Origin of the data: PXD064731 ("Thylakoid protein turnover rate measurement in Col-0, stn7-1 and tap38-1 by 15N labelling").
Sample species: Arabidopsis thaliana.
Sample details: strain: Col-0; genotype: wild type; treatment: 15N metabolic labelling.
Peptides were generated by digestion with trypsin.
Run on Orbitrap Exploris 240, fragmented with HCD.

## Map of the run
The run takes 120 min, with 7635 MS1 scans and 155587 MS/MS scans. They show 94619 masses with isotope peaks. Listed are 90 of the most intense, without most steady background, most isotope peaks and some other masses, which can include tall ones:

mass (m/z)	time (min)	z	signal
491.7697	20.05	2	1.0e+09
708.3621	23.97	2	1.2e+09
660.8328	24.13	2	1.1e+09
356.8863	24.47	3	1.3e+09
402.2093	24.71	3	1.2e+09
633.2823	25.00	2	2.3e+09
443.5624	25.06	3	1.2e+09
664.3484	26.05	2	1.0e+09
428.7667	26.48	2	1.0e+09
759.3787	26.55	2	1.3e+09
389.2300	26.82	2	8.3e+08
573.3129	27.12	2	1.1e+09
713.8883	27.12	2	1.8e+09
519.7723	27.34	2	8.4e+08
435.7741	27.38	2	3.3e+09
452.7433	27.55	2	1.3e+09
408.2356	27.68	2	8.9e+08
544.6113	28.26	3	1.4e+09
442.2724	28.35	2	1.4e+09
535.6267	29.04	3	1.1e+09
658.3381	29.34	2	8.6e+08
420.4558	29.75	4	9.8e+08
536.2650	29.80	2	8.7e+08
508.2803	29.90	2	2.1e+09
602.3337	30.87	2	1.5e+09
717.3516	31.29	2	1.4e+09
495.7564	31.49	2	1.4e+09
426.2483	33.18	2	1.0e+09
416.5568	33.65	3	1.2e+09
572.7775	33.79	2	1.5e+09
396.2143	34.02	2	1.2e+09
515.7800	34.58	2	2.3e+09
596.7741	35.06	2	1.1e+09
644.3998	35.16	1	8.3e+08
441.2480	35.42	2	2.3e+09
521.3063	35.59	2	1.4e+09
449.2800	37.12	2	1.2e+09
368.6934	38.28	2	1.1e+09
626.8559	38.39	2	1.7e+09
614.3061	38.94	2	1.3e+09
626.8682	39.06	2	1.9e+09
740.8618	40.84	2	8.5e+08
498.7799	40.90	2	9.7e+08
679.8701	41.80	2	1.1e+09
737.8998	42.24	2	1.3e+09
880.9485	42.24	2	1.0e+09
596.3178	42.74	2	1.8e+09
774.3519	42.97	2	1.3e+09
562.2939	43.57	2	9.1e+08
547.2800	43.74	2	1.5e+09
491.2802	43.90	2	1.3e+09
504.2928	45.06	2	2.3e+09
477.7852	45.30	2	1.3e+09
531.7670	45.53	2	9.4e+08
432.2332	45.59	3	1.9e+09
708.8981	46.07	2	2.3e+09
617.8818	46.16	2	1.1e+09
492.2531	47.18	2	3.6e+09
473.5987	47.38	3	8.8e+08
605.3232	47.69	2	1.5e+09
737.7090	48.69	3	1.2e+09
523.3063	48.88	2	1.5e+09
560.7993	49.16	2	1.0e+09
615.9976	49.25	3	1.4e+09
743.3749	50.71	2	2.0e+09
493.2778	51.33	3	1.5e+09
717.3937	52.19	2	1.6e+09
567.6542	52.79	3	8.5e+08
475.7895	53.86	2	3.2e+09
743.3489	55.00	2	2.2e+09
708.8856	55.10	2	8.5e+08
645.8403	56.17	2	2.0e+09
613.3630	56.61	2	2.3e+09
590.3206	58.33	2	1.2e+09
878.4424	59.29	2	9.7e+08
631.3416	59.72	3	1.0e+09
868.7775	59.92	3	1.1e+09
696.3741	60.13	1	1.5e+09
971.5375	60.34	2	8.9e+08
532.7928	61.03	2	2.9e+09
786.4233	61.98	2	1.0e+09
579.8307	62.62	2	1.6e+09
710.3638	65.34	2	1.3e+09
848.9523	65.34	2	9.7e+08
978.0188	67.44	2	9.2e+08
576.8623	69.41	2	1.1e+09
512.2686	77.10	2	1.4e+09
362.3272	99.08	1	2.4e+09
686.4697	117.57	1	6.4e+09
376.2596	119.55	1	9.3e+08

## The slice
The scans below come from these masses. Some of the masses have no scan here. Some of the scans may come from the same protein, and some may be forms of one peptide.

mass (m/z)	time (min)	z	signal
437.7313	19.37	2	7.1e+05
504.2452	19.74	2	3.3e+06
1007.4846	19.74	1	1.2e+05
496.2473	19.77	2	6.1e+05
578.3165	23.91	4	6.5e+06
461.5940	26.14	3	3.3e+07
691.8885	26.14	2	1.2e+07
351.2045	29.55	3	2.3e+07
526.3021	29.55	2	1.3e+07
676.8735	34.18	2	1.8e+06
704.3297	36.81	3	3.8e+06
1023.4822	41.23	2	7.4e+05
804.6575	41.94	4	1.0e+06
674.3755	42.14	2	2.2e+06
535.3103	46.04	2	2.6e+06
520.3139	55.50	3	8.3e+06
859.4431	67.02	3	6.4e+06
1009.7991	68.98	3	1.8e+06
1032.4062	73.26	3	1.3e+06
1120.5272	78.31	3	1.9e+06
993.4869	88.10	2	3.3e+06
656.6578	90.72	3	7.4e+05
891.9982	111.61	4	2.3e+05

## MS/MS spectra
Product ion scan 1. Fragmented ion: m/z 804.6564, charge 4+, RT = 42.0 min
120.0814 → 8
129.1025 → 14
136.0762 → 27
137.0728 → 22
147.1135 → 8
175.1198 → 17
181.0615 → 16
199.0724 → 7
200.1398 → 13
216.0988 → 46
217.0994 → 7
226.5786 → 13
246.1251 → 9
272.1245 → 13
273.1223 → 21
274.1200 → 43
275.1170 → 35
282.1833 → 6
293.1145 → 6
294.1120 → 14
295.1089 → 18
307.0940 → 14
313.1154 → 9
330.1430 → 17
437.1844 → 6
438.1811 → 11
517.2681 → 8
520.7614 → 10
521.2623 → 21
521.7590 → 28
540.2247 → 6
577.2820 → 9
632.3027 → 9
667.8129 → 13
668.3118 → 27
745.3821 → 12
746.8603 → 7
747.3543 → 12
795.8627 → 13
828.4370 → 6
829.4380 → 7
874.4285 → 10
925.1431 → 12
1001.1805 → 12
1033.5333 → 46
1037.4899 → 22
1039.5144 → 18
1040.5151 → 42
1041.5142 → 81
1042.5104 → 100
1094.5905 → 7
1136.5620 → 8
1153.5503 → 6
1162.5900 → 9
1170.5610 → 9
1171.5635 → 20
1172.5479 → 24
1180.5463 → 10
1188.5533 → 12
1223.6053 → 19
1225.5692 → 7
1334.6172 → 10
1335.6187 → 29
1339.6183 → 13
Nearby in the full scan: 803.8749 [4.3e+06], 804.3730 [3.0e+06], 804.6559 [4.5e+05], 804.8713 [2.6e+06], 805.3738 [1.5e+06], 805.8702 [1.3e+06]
Assignments:
Imm-Y	136.0762
y1	175.1198
b2-NH3	199.0724
b2	216.0988
b2 M+1	217.0994
y2-NH3	273.1223
b3-NH3	313.1154
b3	330.1430
y5	632.3027
y6	745.3821
y7	874.4285
y24³⁺	925.1431
y8	1037.4899
b19²⁺	1040.5151
y9	1136.5620
b21-H2O²⁺	1162.5900
y10	1223.6053
Likeliest peptide: SQNLGNTENPRPSKVQELSVYEINDLDR
Est. probability: 0.90
Other candidates: n/a

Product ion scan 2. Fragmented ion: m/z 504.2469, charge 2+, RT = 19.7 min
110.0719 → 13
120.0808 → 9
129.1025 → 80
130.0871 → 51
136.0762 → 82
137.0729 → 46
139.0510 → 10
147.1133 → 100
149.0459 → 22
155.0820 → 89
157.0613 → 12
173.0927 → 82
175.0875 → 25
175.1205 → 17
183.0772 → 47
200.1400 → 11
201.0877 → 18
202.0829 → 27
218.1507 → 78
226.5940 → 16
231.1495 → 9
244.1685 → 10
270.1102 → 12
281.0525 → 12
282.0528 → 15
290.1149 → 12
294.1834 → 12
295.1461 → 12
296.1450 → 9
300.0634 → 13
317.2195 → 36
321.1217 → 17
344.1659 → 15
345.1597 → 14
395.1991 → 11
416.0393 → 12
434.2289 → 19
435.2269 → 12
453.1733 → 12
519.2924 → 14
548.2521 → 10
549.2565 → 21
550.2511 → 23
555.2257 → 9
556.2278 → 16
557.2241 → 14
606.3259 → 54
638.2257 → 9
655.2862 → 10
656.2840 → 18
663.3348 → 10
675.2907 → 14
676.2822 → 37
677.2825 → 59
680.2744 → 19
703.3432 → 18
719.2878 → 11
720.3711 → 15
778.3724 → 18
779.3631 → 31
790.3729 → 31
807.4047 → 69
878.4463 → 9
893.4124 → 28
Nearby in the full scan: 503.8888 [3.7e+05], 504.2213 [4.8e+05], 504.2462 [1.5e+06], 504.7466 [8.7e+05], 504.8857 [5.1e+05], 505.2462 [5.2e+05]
Assignments:
y1-H2O	129.1025
y1-NH3	130.0871
y1	147.1133
a2	173.0927
b2-H2O	183.0772
y2-H2O	200.1400
b2	201.0877
y2	218.1507
b3-H2O	270.1102
y3	317.2195
y7-H2O²⁺	395.1991
y4	519.2924
y5	606.3259
y6-NH3	703.3432
y6	720.3711
y7-NH3	790.3729
y7	807.4047
y8	878.4463
Likeliest peptide: EASNSW[+15.9949]VAK
Est. probability: 0.90
Other candidates: n/a

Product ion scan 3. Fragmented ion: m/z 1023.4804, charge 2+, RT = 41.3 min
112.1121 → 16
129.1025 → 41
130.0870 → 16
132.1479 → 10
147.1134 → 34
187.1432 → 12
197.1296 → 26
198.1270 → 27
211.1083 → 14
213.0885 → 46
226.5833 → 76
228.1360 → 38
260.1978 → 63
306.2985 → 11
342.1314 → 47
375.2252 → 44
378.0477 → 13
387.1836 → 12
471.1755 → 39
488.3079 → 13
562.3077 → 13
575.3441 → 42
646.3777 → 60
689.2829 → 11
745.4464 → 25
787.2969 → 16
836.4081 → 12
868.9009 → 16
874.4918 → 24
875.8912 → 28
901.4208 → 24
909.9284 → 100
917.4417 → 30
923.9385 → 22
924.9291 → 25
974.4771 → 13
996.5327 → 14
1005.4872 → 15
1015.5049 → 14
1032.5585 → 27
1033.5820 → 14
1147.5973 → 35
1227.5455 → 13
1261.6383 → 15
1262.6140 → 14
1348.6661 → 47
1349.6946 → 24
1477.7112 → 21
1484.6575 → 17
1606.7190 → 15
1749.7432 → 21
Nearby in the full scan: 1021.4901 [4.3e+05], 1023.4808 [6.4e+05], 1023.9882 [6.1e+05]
Assignments:
y1-H2O	129.1025
y1-NH3	130.0870
y1	147.1134
b2-NH3	211.1083
internal PD	213.0885
b2	228.1360
y2	260.1978
internal PDE	342.1314
y3	375.2252
internal PDEE	471.1755
y4	488.3079
y5	575.3441
y6	646.3777
y7	745.4464
y8	874.4918
y17²⁺	909.9284
y10	1032.5585
y11	1147.5973
y12	1261.6383
y13	1348.6661
y14	1477.7112
Likeliest peptide: LNPDEESNDSAEVASIDIK
Est. probability: 0.99
Other candidates: n/a

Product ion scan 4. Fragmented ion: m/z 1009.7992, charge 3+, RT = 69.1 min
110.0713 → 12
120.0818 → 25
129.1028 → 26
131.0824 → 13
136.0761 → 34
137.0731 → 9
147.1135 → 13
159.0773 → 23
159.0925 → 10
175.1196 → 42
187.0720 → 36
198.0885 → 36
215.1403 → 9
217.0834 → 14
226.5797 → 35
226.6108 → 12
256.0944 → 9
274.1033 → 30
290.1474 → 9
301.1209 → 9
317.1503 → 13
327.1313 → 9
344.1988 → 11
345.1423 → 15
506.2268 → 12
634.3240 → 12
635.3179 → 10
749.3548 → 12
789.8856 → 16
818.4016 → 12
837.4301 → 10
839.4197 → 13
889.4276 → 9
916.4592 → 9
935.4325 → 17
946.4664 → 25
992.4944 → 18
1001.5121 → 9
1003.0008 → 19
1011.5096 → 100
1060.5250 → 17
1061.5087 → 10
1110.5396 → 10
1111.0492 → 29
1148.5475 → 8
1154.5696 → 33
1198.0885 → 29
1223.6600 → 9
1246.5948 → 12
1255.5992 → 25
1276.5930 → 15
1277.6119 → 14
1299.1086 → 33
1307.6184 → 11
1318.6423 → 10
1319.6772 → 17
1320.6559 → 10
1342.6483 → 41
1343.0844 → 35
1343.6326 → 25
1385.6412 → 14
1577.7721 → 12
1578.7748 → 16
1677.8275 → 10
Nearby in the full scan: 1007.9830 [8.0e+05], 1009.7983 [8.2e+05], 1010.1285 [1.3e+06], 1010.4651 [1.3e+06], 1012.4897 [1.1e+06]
Assignments:
a2	131.0824
b2	159.0773
Imm-W	159.0925
y1	175.1196
b3-H2O	198.0885
internal SGE-H2O	256.0944
internal SGE	274.1033
y2	290.1474
a4	317.1503
b4-H2O	327.1313
b4	345.1423
y4	506.2268
y5	634.3240
y6	749.3548
y7	935.4325
y19²⁺	1110.5396
y9	1148.5475
y22-NH3²⁺	1246.5948
y10	1276.5930
y13	1577.7721
y13 M+1	1578.7748
Likeliest peptide: ASGESSDSSTDLDVVSTIQNVWDKSEDR
Est. probability: 0.90
Other candidates: n/a

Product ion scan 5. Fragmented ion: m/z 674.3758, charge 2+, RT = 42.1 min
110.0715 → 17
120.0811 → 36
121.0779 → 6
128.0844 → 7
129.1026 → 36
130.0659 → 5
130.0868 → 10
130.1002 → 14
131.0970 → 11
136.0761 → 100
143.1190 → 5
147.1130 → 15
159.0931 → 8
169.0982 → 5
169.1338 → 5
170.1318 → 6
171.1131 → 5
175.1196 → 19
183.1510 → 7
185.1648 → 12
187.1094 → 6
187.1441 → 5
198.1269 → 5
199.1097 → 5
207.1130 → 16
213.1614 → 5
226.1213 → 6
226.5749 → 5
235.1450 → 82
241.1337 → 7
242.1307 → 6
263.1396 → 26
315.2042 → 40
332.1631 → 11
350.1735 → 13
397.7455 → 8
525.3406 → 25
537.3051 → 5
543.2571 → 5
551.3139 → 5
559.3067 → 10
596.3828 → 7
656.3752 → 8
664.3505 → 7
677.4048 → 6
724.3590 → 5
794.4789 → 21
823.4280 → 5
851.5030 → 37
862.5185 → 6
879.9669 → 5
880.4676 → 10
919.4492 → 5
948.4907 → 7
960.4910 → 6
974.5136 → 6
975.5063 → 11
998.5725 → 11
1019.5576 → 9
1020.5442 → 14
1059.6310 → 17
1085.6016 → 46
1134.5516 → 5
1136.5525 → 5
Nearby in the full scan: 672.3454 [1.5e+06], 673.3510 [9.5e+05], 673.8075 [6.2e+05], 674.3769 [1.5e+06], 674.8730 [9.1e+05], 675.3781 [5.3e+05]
Assignments:
Imm-F	120.0811
y1-H2O	129.1026
y1-NH3	130.0868
Imm-Y	136.0761
y1	147.1130
internal AP	169.0982
internal PT-CO	171.1131
internal VS	187.1094
internal PT	199.1097
a2	235.1450
b2	263.1396
y3	315.2042
b3-H2O	332.1631
b3	350.1735
y8²⁺	397.7455
y5	525.3406
y6	596.3828
y8	794.4789
y9	851.5030
y10	998.5725
y11	1085.6016
Likeliest peptide: YVSFGPTAPIPAK
Est. probability: 0.99
Other candidates: n/a

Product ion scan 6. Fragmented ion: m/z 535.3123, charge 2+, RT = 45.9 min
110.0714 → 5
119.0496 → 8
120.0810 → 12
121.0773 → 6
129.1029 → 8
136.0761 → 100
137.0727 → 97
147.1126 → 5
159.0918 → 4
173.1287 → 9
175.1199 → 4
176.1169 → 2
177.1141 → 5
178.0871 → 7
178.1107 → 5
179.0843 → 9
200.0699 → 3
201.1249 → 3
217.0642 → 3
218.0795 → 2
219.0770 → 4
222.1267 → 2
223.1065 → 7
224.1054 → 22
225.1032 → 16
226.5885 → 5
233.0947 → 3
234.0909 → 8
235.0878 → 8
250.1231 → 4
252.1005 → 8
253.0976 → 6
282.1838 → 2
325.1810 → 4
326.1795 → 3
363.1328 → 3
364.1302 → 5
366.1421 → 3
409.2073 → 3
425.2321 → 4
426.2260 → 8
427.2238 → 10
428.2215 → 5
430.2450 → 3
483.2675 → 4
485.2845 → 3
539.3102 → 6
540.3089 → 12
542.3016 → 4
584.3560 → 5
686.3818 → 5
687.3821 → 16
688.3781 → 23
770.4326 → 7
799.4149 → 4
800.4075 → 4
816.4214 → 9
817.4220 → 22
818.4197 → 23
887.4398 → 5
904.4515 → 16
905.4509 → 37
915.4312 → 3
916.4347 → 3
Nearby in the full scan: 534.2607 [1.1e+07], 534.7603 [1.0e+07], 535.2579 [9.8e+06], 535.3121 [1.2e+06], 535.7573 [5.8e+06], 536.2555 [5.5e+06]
Assignments:
Imm-W	159.0918
y1	175.1199
b3-H2O	282.1838
y4	485.2845
y5	584.3560
y6	770.4326
Likeliest peptide: VSLWVVNPR
Est. probability: 0.90
Other candidates: n/a

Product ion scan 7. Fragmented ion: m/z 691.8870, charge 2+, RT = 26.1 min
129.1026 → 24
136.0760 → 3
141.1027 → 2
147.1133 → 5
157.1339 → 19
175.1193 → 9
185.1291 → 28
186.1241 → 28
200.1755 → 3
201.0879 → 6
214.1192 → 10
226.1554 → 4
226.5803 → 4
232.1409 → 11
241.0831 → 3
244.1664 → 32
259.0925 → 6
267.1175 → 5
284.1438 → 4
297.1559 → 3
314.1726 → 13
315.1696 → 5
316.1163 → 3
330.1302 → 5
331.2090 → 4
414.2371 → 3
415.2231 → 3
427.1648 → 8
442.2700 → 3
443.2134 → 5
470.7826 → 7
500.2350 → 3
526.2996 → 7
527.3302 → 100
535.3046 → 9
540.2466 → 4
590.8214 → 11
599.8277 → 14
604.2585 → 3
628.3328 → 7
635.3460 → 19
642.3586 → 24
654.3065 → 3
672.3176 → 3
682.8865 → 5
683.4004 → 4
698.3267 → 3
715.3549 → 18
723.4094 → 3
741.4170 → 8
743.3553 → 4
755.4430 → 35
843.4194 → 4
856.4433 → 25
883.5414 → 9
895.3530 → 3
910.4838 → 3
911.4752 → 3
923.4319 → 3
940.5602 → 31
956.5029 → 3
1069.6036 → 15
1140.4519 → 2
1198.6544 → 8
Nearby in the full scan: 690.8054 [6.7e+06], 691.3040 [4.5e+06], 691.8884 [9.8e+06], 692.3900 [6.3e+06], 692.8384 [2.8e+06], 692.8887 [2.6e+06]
Assignments:
a2	157.1339
y1	175.1193
b2	185.1291
internal GK	186.1241
internal AE	201.0879
y2	232.1409
internal EE-H2O	241.0831
internal EE	259.0925
internal EGK-H2O	297.1559
b3	314.1726
internal EGK	315.1696
internal EEG	316.1163
internal AEE	330.1302
y3	331.2090
internal GKLD	414.2371
a4	415.2231
y8²⁺	442.2700
b4	443.2134
y9²⁺	470.7826
b5	500.2350
y10-H2O²⁺	526.2996
y5	527.3302
y10²⁺	535.3046
y11-H2O²⁺	590.8214
y11²⁺	599.8277
b6	628.3328
y12²⁺	635.3460
y6	642.3586
p-H2O²⁺	682.8865
b7-H2O	723.4094
b7	741.4170
y7	755.4430
b8	856.4433
y8	883.5414
y9	940.5602
y10	1069.6036
y11	1198.6544
Likeliest peptide: LAEEGKLDPVVGR
Est. probability: 0.99
Other candidates: n/a

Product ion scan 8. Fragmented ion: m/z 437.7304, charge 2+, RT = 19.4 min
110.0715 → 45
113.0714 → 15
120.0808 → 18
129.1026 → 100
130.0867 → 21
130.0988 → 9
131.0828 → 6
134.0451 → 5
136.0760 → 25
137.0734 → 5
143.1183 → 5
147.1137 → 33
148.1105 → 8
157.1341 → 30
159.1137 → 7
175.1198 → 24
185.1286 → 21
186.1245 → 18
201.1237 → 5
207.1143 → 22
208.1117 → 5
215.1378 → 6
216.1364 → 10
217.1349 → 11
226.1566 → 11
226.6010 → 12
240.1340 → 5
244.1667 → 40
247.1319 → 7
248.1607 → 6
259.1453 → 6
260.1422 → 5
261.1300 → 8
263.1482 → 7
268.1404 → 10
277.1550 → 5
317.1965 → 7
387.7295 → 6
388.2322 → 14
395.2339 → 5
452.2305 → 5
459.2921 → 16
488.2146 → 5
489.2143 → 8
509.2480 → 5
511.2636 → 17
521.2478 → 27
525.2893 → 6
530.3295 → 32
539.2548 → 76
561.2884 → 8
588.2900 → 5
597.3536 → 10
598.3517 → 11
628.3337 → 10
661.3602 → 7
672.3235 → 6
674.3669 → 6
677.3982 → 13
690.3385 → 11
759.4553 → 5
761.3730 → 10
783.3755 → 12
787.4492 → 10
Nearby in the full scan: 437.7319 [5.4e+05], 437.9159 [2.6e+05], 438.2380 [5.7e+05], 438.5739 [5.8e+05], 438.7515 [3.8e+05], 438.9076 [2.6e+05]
Relative to scan 7, the neutral mass is about 508.31 Da lighter. The peaks in common include that scan's b2 and b6. Moved by the same mass: that scan's y6 to 134.0451 (y1 here), y7 to 247.1319 (y2 here), y10 to 561.2884 (y5 here), y11 to 690.3385 (y6 here).
Assignments:
y1	134.0451
a2	157.1341
b2	185.1286
y4-NH3²⁺	208.1117
y2	247.1319
y5	561.2884
b6	628.3337
y6-H2O	672.3235
y6	690.3385
y7	761.3730
Likeliest peptide: LAEEGKLD
Est. probability: 0.75
Other candidates: n/a

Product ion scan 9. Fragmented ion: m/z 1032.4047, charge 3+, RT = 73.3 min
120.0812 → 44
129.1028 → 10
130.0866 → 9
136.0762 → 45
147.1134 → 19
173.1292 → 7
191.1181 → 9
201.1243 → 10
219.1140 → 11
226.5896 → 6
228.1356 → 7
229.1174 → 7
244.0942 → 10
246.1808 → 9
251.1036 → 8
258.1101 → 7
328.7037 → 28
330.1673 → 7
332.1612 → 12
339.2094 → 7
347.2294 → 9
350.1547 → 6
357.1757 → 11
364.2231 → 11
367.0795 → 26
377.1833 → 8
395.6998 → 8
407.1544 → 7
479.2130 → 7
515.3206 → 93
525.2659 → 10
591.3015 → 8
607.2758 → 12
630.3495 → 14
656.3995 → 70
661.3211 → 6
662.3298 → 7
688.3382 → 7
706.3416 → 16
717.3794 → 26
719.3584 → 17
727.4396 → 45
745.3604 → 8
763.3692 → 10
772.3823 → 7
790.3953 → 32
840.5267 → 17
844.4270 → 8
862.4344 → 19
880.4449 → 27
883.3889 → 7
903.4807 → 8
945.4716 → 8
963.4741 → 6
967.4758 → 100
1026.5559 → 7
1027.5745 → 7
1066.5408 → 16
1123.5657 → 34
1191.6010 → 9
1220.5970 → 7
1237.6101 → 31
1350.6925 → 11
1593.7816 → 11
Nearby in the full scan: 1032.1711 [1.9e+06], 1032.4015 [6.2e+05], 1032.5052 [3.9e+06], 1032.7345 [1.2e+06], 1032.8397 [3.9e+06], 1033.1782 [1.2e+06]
Assignments: nothing assigned
Likeliest peptide: none found
Part of the spectrum fits: YSVEQVGVTVEFYGGELNGVSYSDPATVK, charge 3, m/z 1032.17; its peaks: y1 147.1134, y2 246.1808, b2 251.1036, y3 347.2294, b4 479.2130, y5 515.3206, b5 607.2758, y6 630.3495, b6 706.3416, y7 717.3794, b8 862.4344, y8 880.4449, b9 963.4741, y9 967.4758, y10 1066.5408, y11 1123.5657, y12 1237.6101, y13 1350.6925, y16 1593.7816

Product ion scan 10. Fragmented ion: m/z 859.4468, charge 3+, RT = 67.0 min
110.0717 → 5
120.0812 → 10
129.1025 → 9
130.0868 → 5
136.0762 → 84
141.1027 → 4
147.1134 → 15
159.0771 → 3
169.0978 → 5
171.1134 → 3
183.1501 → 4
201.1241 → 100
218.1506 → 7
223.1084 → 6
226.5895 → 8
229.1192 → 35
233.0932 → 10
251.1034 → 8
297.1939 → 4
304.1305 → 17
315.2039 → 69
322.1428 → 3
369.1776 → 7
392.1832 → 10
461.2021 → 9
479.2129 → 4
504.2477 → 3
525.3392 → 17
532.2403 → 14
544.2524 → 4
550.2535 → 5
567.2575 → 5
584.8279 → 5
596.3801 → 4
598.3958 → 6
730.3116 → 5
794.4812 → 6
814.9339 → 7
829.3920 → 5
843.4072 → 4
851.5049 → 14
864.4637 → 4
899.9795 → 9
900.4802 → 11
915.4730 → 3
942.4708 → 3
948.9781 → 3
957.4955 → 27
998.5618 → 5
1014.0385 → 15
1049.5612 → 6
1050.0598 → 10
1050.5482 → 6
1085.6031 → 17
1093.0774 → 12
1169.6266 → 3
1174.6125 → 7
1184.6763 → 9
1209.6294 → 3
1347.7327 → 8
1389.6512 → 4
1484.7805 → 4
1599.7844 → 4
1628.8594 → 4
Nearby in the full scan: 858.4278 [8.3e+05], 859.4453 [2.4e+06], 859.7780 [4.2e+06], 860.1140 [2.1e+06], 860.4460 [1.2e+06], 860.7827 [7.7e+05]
Relative to scan 5, this peptide measures about 1228.58 Da heavier. Shared peaks include scan 5's y1, y3, y5, y6, y8, y9, y10 and y11.
Assignments:
Imm-H	110.0717
Imm-F	120.0812
y1-H2O	129.1025
y1-NH3	130.0868
Imm-Y	136.0762
internal AP-CO	141.1027
y1	147.1134
internal SA	159.0771
internal AP	169.0978
internal AV	171.1134
a2	201.1241
y2	218.1506
internal YS-CO	223.1084
b2	229.1192
internal YS-H2O	233.0932
internal YS	251.1034
y3-H2O	297.1939
internal YSA-H2O	304.1305
y3	315.2039
internal YSA	322.1428
b3	392.1832
b4-H2O	461.2021
b4	479.2129
y5	525.3392
b5-H2O	532.2403
b5	550.2535
y6	596.3801
y8	794.4812
y16²⁺	814.9339
y9	851.5049
y17²⁺	864.4637
y18²⁺	899.9795
y18²⁺ M+1	900.4802
y19-NH3²⁺	948.9781
y19²⁺	957.4955
y10	998.5618
y20²⁺	1014.0385
y21²⁺	1049.5612
y21²⁺ M+1	1050.0598
y11	1085.6031
y22²⁺	1093.0774
y23²⁺	1174.6125
y12	1184.6763
y13	1347.7327
y14	1484.7805
y16	1628.8594
Likeliest peptide: DIYSALN[+0.9840]AVSGHYVSFGPTAPIPAK
Est. probability: 0.98
Other candidates: n/a

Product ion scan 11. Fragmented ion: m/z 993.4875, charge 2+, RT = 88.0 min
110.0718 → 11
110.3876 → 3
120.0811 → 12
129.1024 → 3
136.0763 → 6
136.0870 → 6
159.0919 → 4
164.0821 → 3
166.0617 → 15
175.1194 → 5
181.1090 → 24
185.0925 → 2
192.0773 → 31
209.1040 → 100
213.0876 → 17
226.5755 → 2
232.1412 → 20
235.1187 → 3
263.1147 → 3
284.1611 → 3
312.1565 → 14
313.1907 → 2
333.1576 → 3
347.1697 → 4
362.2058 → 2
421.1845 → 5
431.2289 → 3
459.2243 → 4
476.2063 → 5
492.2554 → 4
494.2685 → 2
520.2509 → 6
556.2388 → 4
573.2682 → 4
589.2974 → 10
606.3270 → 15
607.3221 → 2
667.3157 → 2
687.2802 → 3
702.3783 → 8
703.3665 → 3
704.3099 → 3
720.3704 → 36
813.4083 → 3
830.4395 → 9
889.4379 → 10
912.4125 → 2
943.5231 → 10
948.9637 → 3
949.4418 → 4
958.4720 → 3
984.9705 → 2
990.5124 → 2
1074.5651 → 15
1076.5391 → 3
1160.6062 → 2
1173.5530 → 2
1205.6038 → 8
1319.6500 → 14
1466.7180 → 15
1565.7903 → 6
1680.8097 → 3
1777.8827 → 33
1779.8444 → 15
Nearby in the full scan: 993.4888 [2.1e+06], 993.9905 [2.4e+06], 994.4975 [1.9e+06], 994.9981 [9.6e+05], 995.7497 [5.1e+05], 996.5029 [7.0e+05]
Assignments:
Imm-H	110.0718
Imm-F	120.0811
y1	175.1194
a2	181.1090
internal PD-CO	185.0925
b2	209.1040
internal PD	213.0876
y2	232.1412
internal HP	235.1187
internal PDV	312.1565
y3	347.1697
b4	421.1845
internal PDVF	459.2243
y4	476.2063
a5	492.2554
b5	520.2509
internal PDVFN	573.2682
y5	589.2974
b6	667.3157
y6	702.3783
internal PDVFNM	704.3099
y7-NH3	813.4083
y7	830.4395
y15²⁺	889.4379
b8	912.4125
y8	943.5231
y16-H2O²⁺	948.9637
p-NH3²⁺	984.9705
y9	1074.5651
y10	1205.6038
y11	1319.6500
y12	1466.7180
y13	1565.7903
y14	1680.8097
y15	1777.8827
Likeliest peptide: AHPDVFNMMLQILEDGR
Est. probability: 0.99
Other candidates: n/a

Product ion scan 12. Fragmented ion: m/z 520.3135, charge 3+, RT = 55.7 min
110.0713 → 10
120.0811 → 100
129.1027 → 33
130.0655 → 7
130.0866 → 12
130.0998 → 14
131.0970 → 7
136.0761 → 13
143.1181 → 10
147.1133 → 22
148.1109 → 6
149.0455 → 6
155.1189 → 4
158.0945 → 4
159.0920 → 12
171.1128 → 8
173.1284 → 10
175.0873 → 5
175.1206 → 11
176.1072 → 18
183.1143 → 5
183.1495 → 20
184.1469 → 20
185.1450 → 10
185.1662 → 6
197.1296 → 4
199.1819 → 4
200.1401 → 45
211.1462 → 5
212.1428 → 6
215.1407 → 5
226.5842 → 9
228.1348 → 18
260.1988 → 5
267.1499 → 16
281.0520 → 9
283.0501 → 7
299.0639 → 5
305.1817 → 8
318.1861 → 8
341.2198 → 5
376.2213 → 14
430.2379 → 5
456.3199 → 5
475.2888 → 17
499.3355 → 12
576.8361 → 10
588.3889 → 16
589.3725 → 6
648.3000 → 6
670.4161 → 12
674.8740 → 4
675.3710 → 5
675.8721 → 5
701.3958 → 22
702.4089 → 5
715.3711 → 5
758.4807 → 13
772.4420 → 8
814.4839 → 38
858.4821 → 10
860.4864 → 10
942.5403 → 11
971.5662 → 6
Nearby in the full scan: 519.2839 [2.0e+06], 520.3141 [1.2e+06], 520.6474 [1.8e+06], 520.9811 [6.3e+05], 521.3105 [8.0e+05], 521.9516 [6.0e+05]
Assignments:
y1-H2O	129.1027
y1-NH3	130.0866
y1	147.1133
b2-NH3	211.1462
y3	305.1817
y4	376.2213
y5	475.2888
b6	670.4161
y8	758.4807
b8	858.4821
b9	971.5662
Likeliest peptide: KVITLDMGLLVAGTK
Est. probability: 0.99
Other candidates: n/a

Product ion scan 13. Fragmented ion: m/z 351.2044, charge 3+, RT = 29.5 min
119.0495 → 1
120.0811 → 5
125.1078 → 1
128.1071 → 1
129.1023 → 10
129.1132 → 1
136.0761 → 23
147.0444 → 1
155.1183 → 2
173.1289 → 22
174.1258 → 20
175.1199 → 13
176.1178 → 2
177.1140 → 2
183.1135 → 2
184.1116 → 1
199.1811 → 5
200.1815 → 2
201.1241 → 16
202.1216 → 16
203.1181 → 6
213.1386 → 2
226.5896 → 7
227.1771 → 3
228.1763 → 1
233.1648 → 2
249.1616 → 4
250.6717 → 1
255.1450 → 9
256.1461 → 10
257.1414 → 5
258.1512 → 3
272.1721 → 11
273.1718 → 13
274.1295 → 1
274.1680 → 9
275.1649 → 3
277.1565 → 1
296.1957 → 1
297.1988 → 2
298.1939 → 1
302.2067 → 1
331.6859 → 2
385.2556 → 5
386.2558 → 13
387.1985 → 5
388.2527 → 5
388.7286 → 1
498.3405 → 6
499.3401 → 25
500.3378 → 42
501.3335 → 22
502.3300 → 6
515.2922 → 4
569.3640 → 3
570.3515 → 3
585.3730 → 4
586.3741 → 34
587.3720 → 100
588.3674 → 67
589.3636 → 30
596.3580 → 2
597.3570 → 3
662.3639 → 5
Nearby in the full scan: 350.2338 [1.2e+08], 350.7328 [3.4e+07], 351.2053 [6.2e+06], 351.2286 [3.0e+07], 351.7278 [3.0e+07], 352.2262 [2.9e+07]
Assignments:
Imm-F	120.0811
Imm-R	129.1132
Imm-Y	136.0761
y1	175.1199
a2	249.1616
y4²⁺	258.1512
b2	277.1565
y5²⁺	331.6859
y3	387.1985
y4	515.2922
y5	662.3639
Likeliest peptide: YLLFKPDR
Est. probability: 0.90
Other candidates: n/a

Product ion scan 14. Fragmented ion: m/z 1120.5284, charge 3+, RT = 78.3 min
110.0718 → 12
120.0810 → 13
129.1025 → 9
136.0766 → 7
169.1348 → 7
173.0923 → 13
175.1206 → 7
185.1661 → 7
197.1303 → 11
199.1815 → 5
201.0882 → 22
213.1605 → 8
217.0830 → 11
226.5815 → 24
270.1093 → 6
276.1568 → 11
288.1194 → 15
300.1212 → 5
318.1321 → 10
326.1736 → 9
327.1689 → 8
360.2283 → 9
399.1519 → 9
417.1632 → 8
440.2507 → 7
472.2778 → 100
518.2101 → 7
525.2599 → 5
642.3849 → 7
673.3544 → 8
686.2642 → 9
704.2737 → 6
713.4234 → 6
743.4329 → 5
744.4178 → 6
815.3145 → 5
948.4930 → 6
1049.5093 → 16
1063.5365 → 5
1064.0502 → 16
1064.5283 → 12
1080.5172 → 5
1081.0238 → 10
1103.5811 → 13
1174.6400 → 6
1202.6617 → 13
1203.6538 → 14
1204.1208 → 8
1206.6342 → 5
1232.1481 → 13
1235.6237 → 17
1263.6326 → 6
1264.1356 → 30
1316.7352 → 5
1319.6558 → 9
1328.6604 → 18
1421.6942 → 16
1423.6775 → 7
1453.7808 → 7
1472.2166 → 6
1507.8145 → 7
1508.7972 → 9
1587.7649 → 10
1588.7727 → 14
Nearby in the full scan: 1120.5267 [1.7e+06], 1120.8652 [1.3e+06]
Assignments:
Imm-H	110.0718
y1-H2O	129.1025
internal PV-CO	169.1348
a2	173.0923
internal IV-CO	185.1661
internal PV	197.1303
b2	201.0882
internal IV	213.1605
internal ES	217.0830
b3-H2O	270.1093
y2	276.1568
b3	288.1194
internal SET-H2O	300.1212
internal SET	318.1321
internal PVE	326.1736
b4-H2O	399.1519
b4	417.1632
y4	472.2778
b5	518.2101
y6	642.3849
b7-H2O	686.2642
b7	704.2737
y7	743.4329
b8-H2O	815.3145
y19²⁺	1064.0502
y10	1103.5811
y11	1202.6617
y22²⁺	1235.6237
y23²⁺	1264.1356
y24-H2O²⁺	1319.6558
y24²⁺	1328.6604
y26²⁺	1421.6942
y27²⁺	1472.2166
Likeliest peptide: AESETGEEGPM[+15.9949]VTESDIQ[+0.9840]HIVSSWTGIPVEK
Est. probability: 0.25
Other candidates: n/a

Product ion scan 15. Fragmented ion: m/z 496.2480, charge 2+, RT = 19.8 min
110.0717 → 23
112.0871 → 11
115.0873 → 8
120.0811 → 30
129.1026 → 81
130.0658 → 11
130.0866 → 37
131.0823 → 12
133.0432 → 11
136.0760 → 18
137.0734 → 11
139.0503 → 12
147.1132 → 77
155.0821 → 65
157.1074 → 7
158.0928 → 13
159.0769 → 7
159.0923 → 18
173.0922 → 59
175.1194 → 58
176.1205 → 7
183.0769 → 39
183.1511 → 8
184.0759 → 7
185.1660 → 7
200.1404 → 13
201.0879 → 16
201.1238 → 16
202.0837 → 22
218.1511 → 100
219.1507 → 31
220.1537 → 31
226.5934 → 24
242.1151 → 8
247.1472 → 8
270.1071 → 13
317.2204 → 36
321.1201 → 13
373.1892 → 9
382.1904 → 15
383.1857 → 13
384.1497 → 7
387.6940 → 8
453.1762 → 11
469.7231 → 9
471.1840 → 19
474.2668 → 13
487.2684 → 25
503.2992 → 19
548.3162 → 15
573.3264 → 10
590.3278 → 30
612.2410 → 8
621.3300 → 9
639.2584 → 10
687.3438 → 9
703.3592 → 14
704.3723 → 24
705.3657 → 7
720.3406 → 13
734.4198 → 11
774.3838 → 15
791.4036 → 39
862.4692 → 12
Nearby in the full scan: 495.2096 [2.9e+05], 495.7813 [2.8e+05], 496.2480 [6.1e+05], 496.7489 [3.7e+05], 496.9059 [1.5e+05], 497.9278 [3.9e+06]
Compared with scan 2, the neutral mass is about 16.00 Da lighter. Recurring here: scan 2's b2, y1, y2 and y3. Shifted by that mass: that scan's y4 to 503.2992, y5 to 590.3278, y6 to 704.3723, y7 to 791.4036.
Assignments:
y1-H2O	129.1026
y1-NH3	130.0866
internal AS-CO	131.0823
y1	147.1132
internal AS	159.0769
Imm-W	159.0923
a2	173.0922
b2-H2O	183.0769
y2-H2O	200.1404
b2	201.0879
y2-NH3	201.1238
internal SN	202.0837
y2	218.1511
b3-H2O	270.1071
y3	317.2204
internal SWV	373.1892
b4-H2O	384.1497
y7-NH3²⁺	387.6940
b5-H2O	471.1840
y4	503.2992
y5	590.3278
y6-NH3	687.3438
y6	704.3723
y7-NH3	774.3838
y7	791.4036
Likeliest peptide: EASNSWVAK
Est. probability: 0.99
Other candidates: n/a

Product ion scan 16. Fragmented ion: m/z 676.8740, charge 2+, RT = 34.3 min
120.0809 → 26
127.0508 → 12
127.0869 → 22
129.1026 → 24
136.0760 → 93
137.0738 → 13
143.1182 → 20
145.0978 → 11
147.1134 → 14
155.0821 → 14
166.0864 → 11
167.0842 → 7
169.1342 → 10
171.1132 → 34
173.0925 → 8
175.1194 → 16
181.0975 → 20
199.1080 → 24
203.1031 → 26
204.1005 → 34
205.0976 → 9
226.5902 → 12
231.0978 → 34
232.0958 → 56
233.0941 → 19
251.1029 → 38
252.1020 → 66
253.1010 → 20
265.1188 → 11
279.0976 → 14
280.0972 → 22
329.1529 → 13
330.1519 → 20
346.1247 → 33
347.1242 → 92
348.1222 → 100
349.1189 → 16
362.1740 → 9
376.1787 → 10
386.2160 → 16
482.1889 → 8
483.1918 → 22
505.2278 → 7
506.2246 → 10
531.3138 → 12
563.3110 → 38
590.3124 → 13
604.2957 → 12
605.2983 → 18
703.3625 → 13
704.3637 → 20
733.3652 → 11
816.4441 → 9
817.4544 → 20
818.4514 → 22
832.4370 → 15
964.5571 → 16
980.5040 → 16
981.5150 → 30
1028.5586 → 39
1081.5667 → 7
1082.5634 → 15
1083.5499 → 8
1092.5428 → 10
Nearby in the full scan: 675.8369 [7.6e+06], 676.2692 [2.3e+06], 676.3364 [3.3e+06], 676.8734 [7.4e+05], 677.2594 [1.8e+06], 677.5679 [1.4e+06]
Assignments:
a2	143.1182
b2	171.1132
y1	175.1194
y10-CH4SO²⁺	531.3138
y10²⁺	563.3110
y6	733.3652
b9-CH4SO	817.4544
y7	832.4370
y9-CH4SO	964.5571
y9	1028.5586
Likeliest peptide: VAGPPVVM[+15.9949]NPISR
Est. probability: 0.90
Other candidates: n/a
Likely interfering peptide: GDPTYLVVENDK, charge 2, m/z 675.33; its peaks: y1 147.1134, y4 505.2278, y5 604.2957, y6 703.3625, y7 816.4441

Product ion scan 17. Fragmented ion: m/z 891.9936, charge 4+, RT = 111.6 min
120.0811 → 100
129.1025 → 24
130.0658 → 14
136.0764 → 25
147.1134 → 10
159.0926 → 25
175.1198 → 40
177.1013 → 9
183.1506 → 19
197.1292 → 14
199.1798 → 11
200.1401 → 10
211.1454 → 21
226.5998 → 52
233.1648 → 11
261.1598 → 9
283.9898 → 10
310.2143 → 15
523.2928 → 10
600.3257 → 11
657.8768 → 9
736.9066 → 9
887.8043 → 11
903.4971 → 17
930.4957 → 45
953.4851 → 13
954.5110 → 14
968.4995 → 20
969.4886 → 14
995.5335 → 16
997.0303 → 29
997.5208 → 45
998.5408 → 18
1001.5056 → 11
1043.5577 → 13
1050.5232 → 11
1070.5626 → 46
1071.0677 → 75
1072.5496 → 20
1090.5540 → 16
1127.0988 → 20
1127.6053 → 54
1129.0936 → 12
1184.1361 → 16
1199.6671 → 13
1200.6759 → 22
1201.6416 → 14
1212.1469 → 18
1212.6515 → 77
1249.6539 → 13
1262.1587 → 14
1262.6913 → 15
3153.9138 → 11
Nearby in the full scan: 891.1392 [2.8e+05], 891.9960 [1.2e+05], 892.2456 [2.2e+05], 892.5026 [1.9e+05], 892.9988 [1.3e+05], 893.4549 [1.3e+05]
Assignments:
Imm-F	120.0811
Imm-Y	136.0764
Imm-W	159.0926
y1	175.1198
a2	183.1506
b2	211.1454
b3	310.2143
b9	930.4957
y14²⁺	953.4851
y15²⁺	997.0303
b10	1043.5577
y16²⁺	1070.5626
y16²⁺ M+1	1071.0677
y17²⁺	1127.0988
b12	1199.6671
y19²⁺	1212.1469
Likeliest peptide: LPVISSGFELVGILFSTWFTYRYLLFKPDR
Est. probability: 0.90
Other candidates: n/a

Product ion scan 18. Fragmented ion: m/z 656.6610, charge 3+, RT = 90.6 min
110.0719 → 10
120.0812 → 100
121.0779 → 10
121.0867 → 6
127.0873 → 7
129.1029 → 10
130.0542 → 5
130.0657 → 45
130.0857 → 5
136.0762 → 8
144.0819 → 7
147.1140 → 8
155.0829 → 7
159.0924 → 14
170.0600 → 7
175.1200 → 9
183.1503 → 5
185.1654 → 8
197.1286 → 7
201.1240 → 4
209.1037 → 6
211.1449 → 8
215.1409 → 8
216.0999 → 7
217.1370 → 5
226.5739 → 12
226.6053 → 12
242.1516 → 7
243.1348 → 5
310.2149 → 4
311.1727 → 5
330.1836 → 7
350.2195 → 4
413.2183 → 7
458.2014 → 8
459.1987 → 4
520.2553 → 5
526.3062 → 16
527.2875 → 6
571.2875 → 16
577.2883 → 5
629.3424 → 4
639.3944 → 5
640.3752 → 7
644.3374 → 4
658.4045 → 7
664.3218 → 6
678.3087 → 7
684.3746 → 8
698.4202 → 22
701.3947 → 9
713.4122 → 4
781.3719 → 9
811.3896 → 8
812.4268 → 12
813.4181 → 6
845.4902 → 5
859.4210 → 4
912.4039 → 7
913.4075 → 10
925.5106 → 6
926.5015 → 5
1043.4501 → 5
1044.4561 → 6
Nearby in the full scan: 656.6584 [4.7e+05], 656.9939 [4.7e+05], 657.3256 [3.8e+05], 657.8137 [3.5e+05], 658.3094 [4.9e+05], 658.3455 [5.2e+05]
Compared with scan 11, the neutral mass is about 18.00 Da lighter. Shared peaks include scan 11's b2, b5, b8 and y1. Moved by the same mass: that scan's y4 to 458.2014, y5 to 571.2875, y6 to 684.3746, y7 to 812.4268, y8 to 925.5106.
Assignments:
Imm-H	110.0719
Imm-F	120.0812
y1	175.1200
b2	209.1037
y4	458.2014
b5	520.2553
y5	571.2875
y6	684.3746
b7	781.3719
b14-H2O²⁺	811.3896
y7	812.4268
b8	912.4039
y8	925.5106
b9	1043.4501
b9 M+1	1044.4561
Likeliest peptide: AHPDVFNMMLQILED[-18.0106]GR
Est. probability: 0.75
Other candidates: AHPDVFNMMLQILE[-18.0106]DGR (prob. 0.15)
Too few site-determining ions to place the modification firmly.

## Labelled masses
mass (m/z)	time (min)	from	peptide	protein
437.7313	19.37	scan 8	LAEEGKLD (uncertain)	CLPC1 (or a close relative), if the peptide is right
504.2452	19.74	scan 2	EASNSW[+15.9949]VAK	PSB27-1
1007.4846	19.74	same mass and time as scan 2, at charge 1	EASNSW[+15.9949]VAK	PSB27-1
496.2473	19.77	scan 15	EASNSWVAK	PSB27-1
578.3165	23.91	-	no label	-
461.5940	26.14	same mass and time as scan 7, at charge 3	LAEEGKLDPVVGR	CLPC1 (or a close relative)
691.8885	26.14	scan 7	LAEEGKLDPVVGR	CLPC1 (or a close relative)
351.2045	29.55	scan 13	YLLFKPDR	CURT1C
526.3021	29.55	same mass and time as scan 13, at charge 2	YLLFKPDR	CURT1C
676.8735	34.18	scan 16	VAGPPVVM[+15.9949]NPISR	ATOZI1
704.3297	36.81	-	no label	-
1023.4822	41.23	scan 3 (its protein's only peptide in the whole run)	LNPDEESNDSAEVASIDIK	F14K14.16 (rests on one peptide)
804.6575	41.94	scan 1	SQNLGNTENPRPSKVQELSVYEINDLDR	AOC1
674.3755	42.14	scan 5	YVSFGPTAPIPAK	PSB27-1
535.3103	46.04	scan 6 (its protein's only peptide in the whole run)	VSLWVVNPR	hypothetical protein (A0A7G2E122) (rests on one peptide)
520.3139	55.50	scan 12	KVITLDMGLLVAGTK	CLPC1
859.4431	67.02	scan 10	DIYSALN[+0.9840]AVSGHYVSFGPTAPIPAK	PSB27-1
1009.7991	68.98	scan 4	ASGESSDSSTDLDVVSTIQNVWDKSEDR	CURT1C
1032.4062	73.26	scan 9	no label	-
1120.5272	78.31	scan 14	AESETGEEGPM[+15.9949]VTESDIQ[+0.9840]HIVSSWTGIPVEK (only a guess)	CLPC1, if the peptide is right
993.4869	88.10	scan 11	AHPDVFNMMLQILEDGR	CLPC1 (or a close relative)
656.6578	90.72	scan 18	AHPDVFNMMLQILED[-18.0106]GR (site uncertain)	CLPC1 (or a close relative)
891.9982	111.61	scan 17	LPVISSGFELVGILFSTWFTYRYLLFKPDR	CURT1C

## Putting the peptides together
- Scans 2, 5, 10 and 15: 3 peptides of Photosystem II repair protein PSB27-H1, chloroplastic (PSB27-1, Q9LR64). These scans cover residues 107-115 and 130-154 of its 174 residues.
- Scans 4, 13 and 17: 3 peptides of Protein CURVATURE THYLAKOID 1C, chloroplastic (CURT1C, Q9M812). These scans cover residues 56-83 and 110-139 of its 156 residues.
- Scans 7, 11, 12 and 18: 3 peptides of Chaperone protein ClpC1, chloroplastic (CLPC1, Q9FI56). These scans cover residues 267-279, 332-346 and 722-738 of its 929 residues. 2 of the peptides could also come from a close relative. Scans 8 and 14 may belong here too.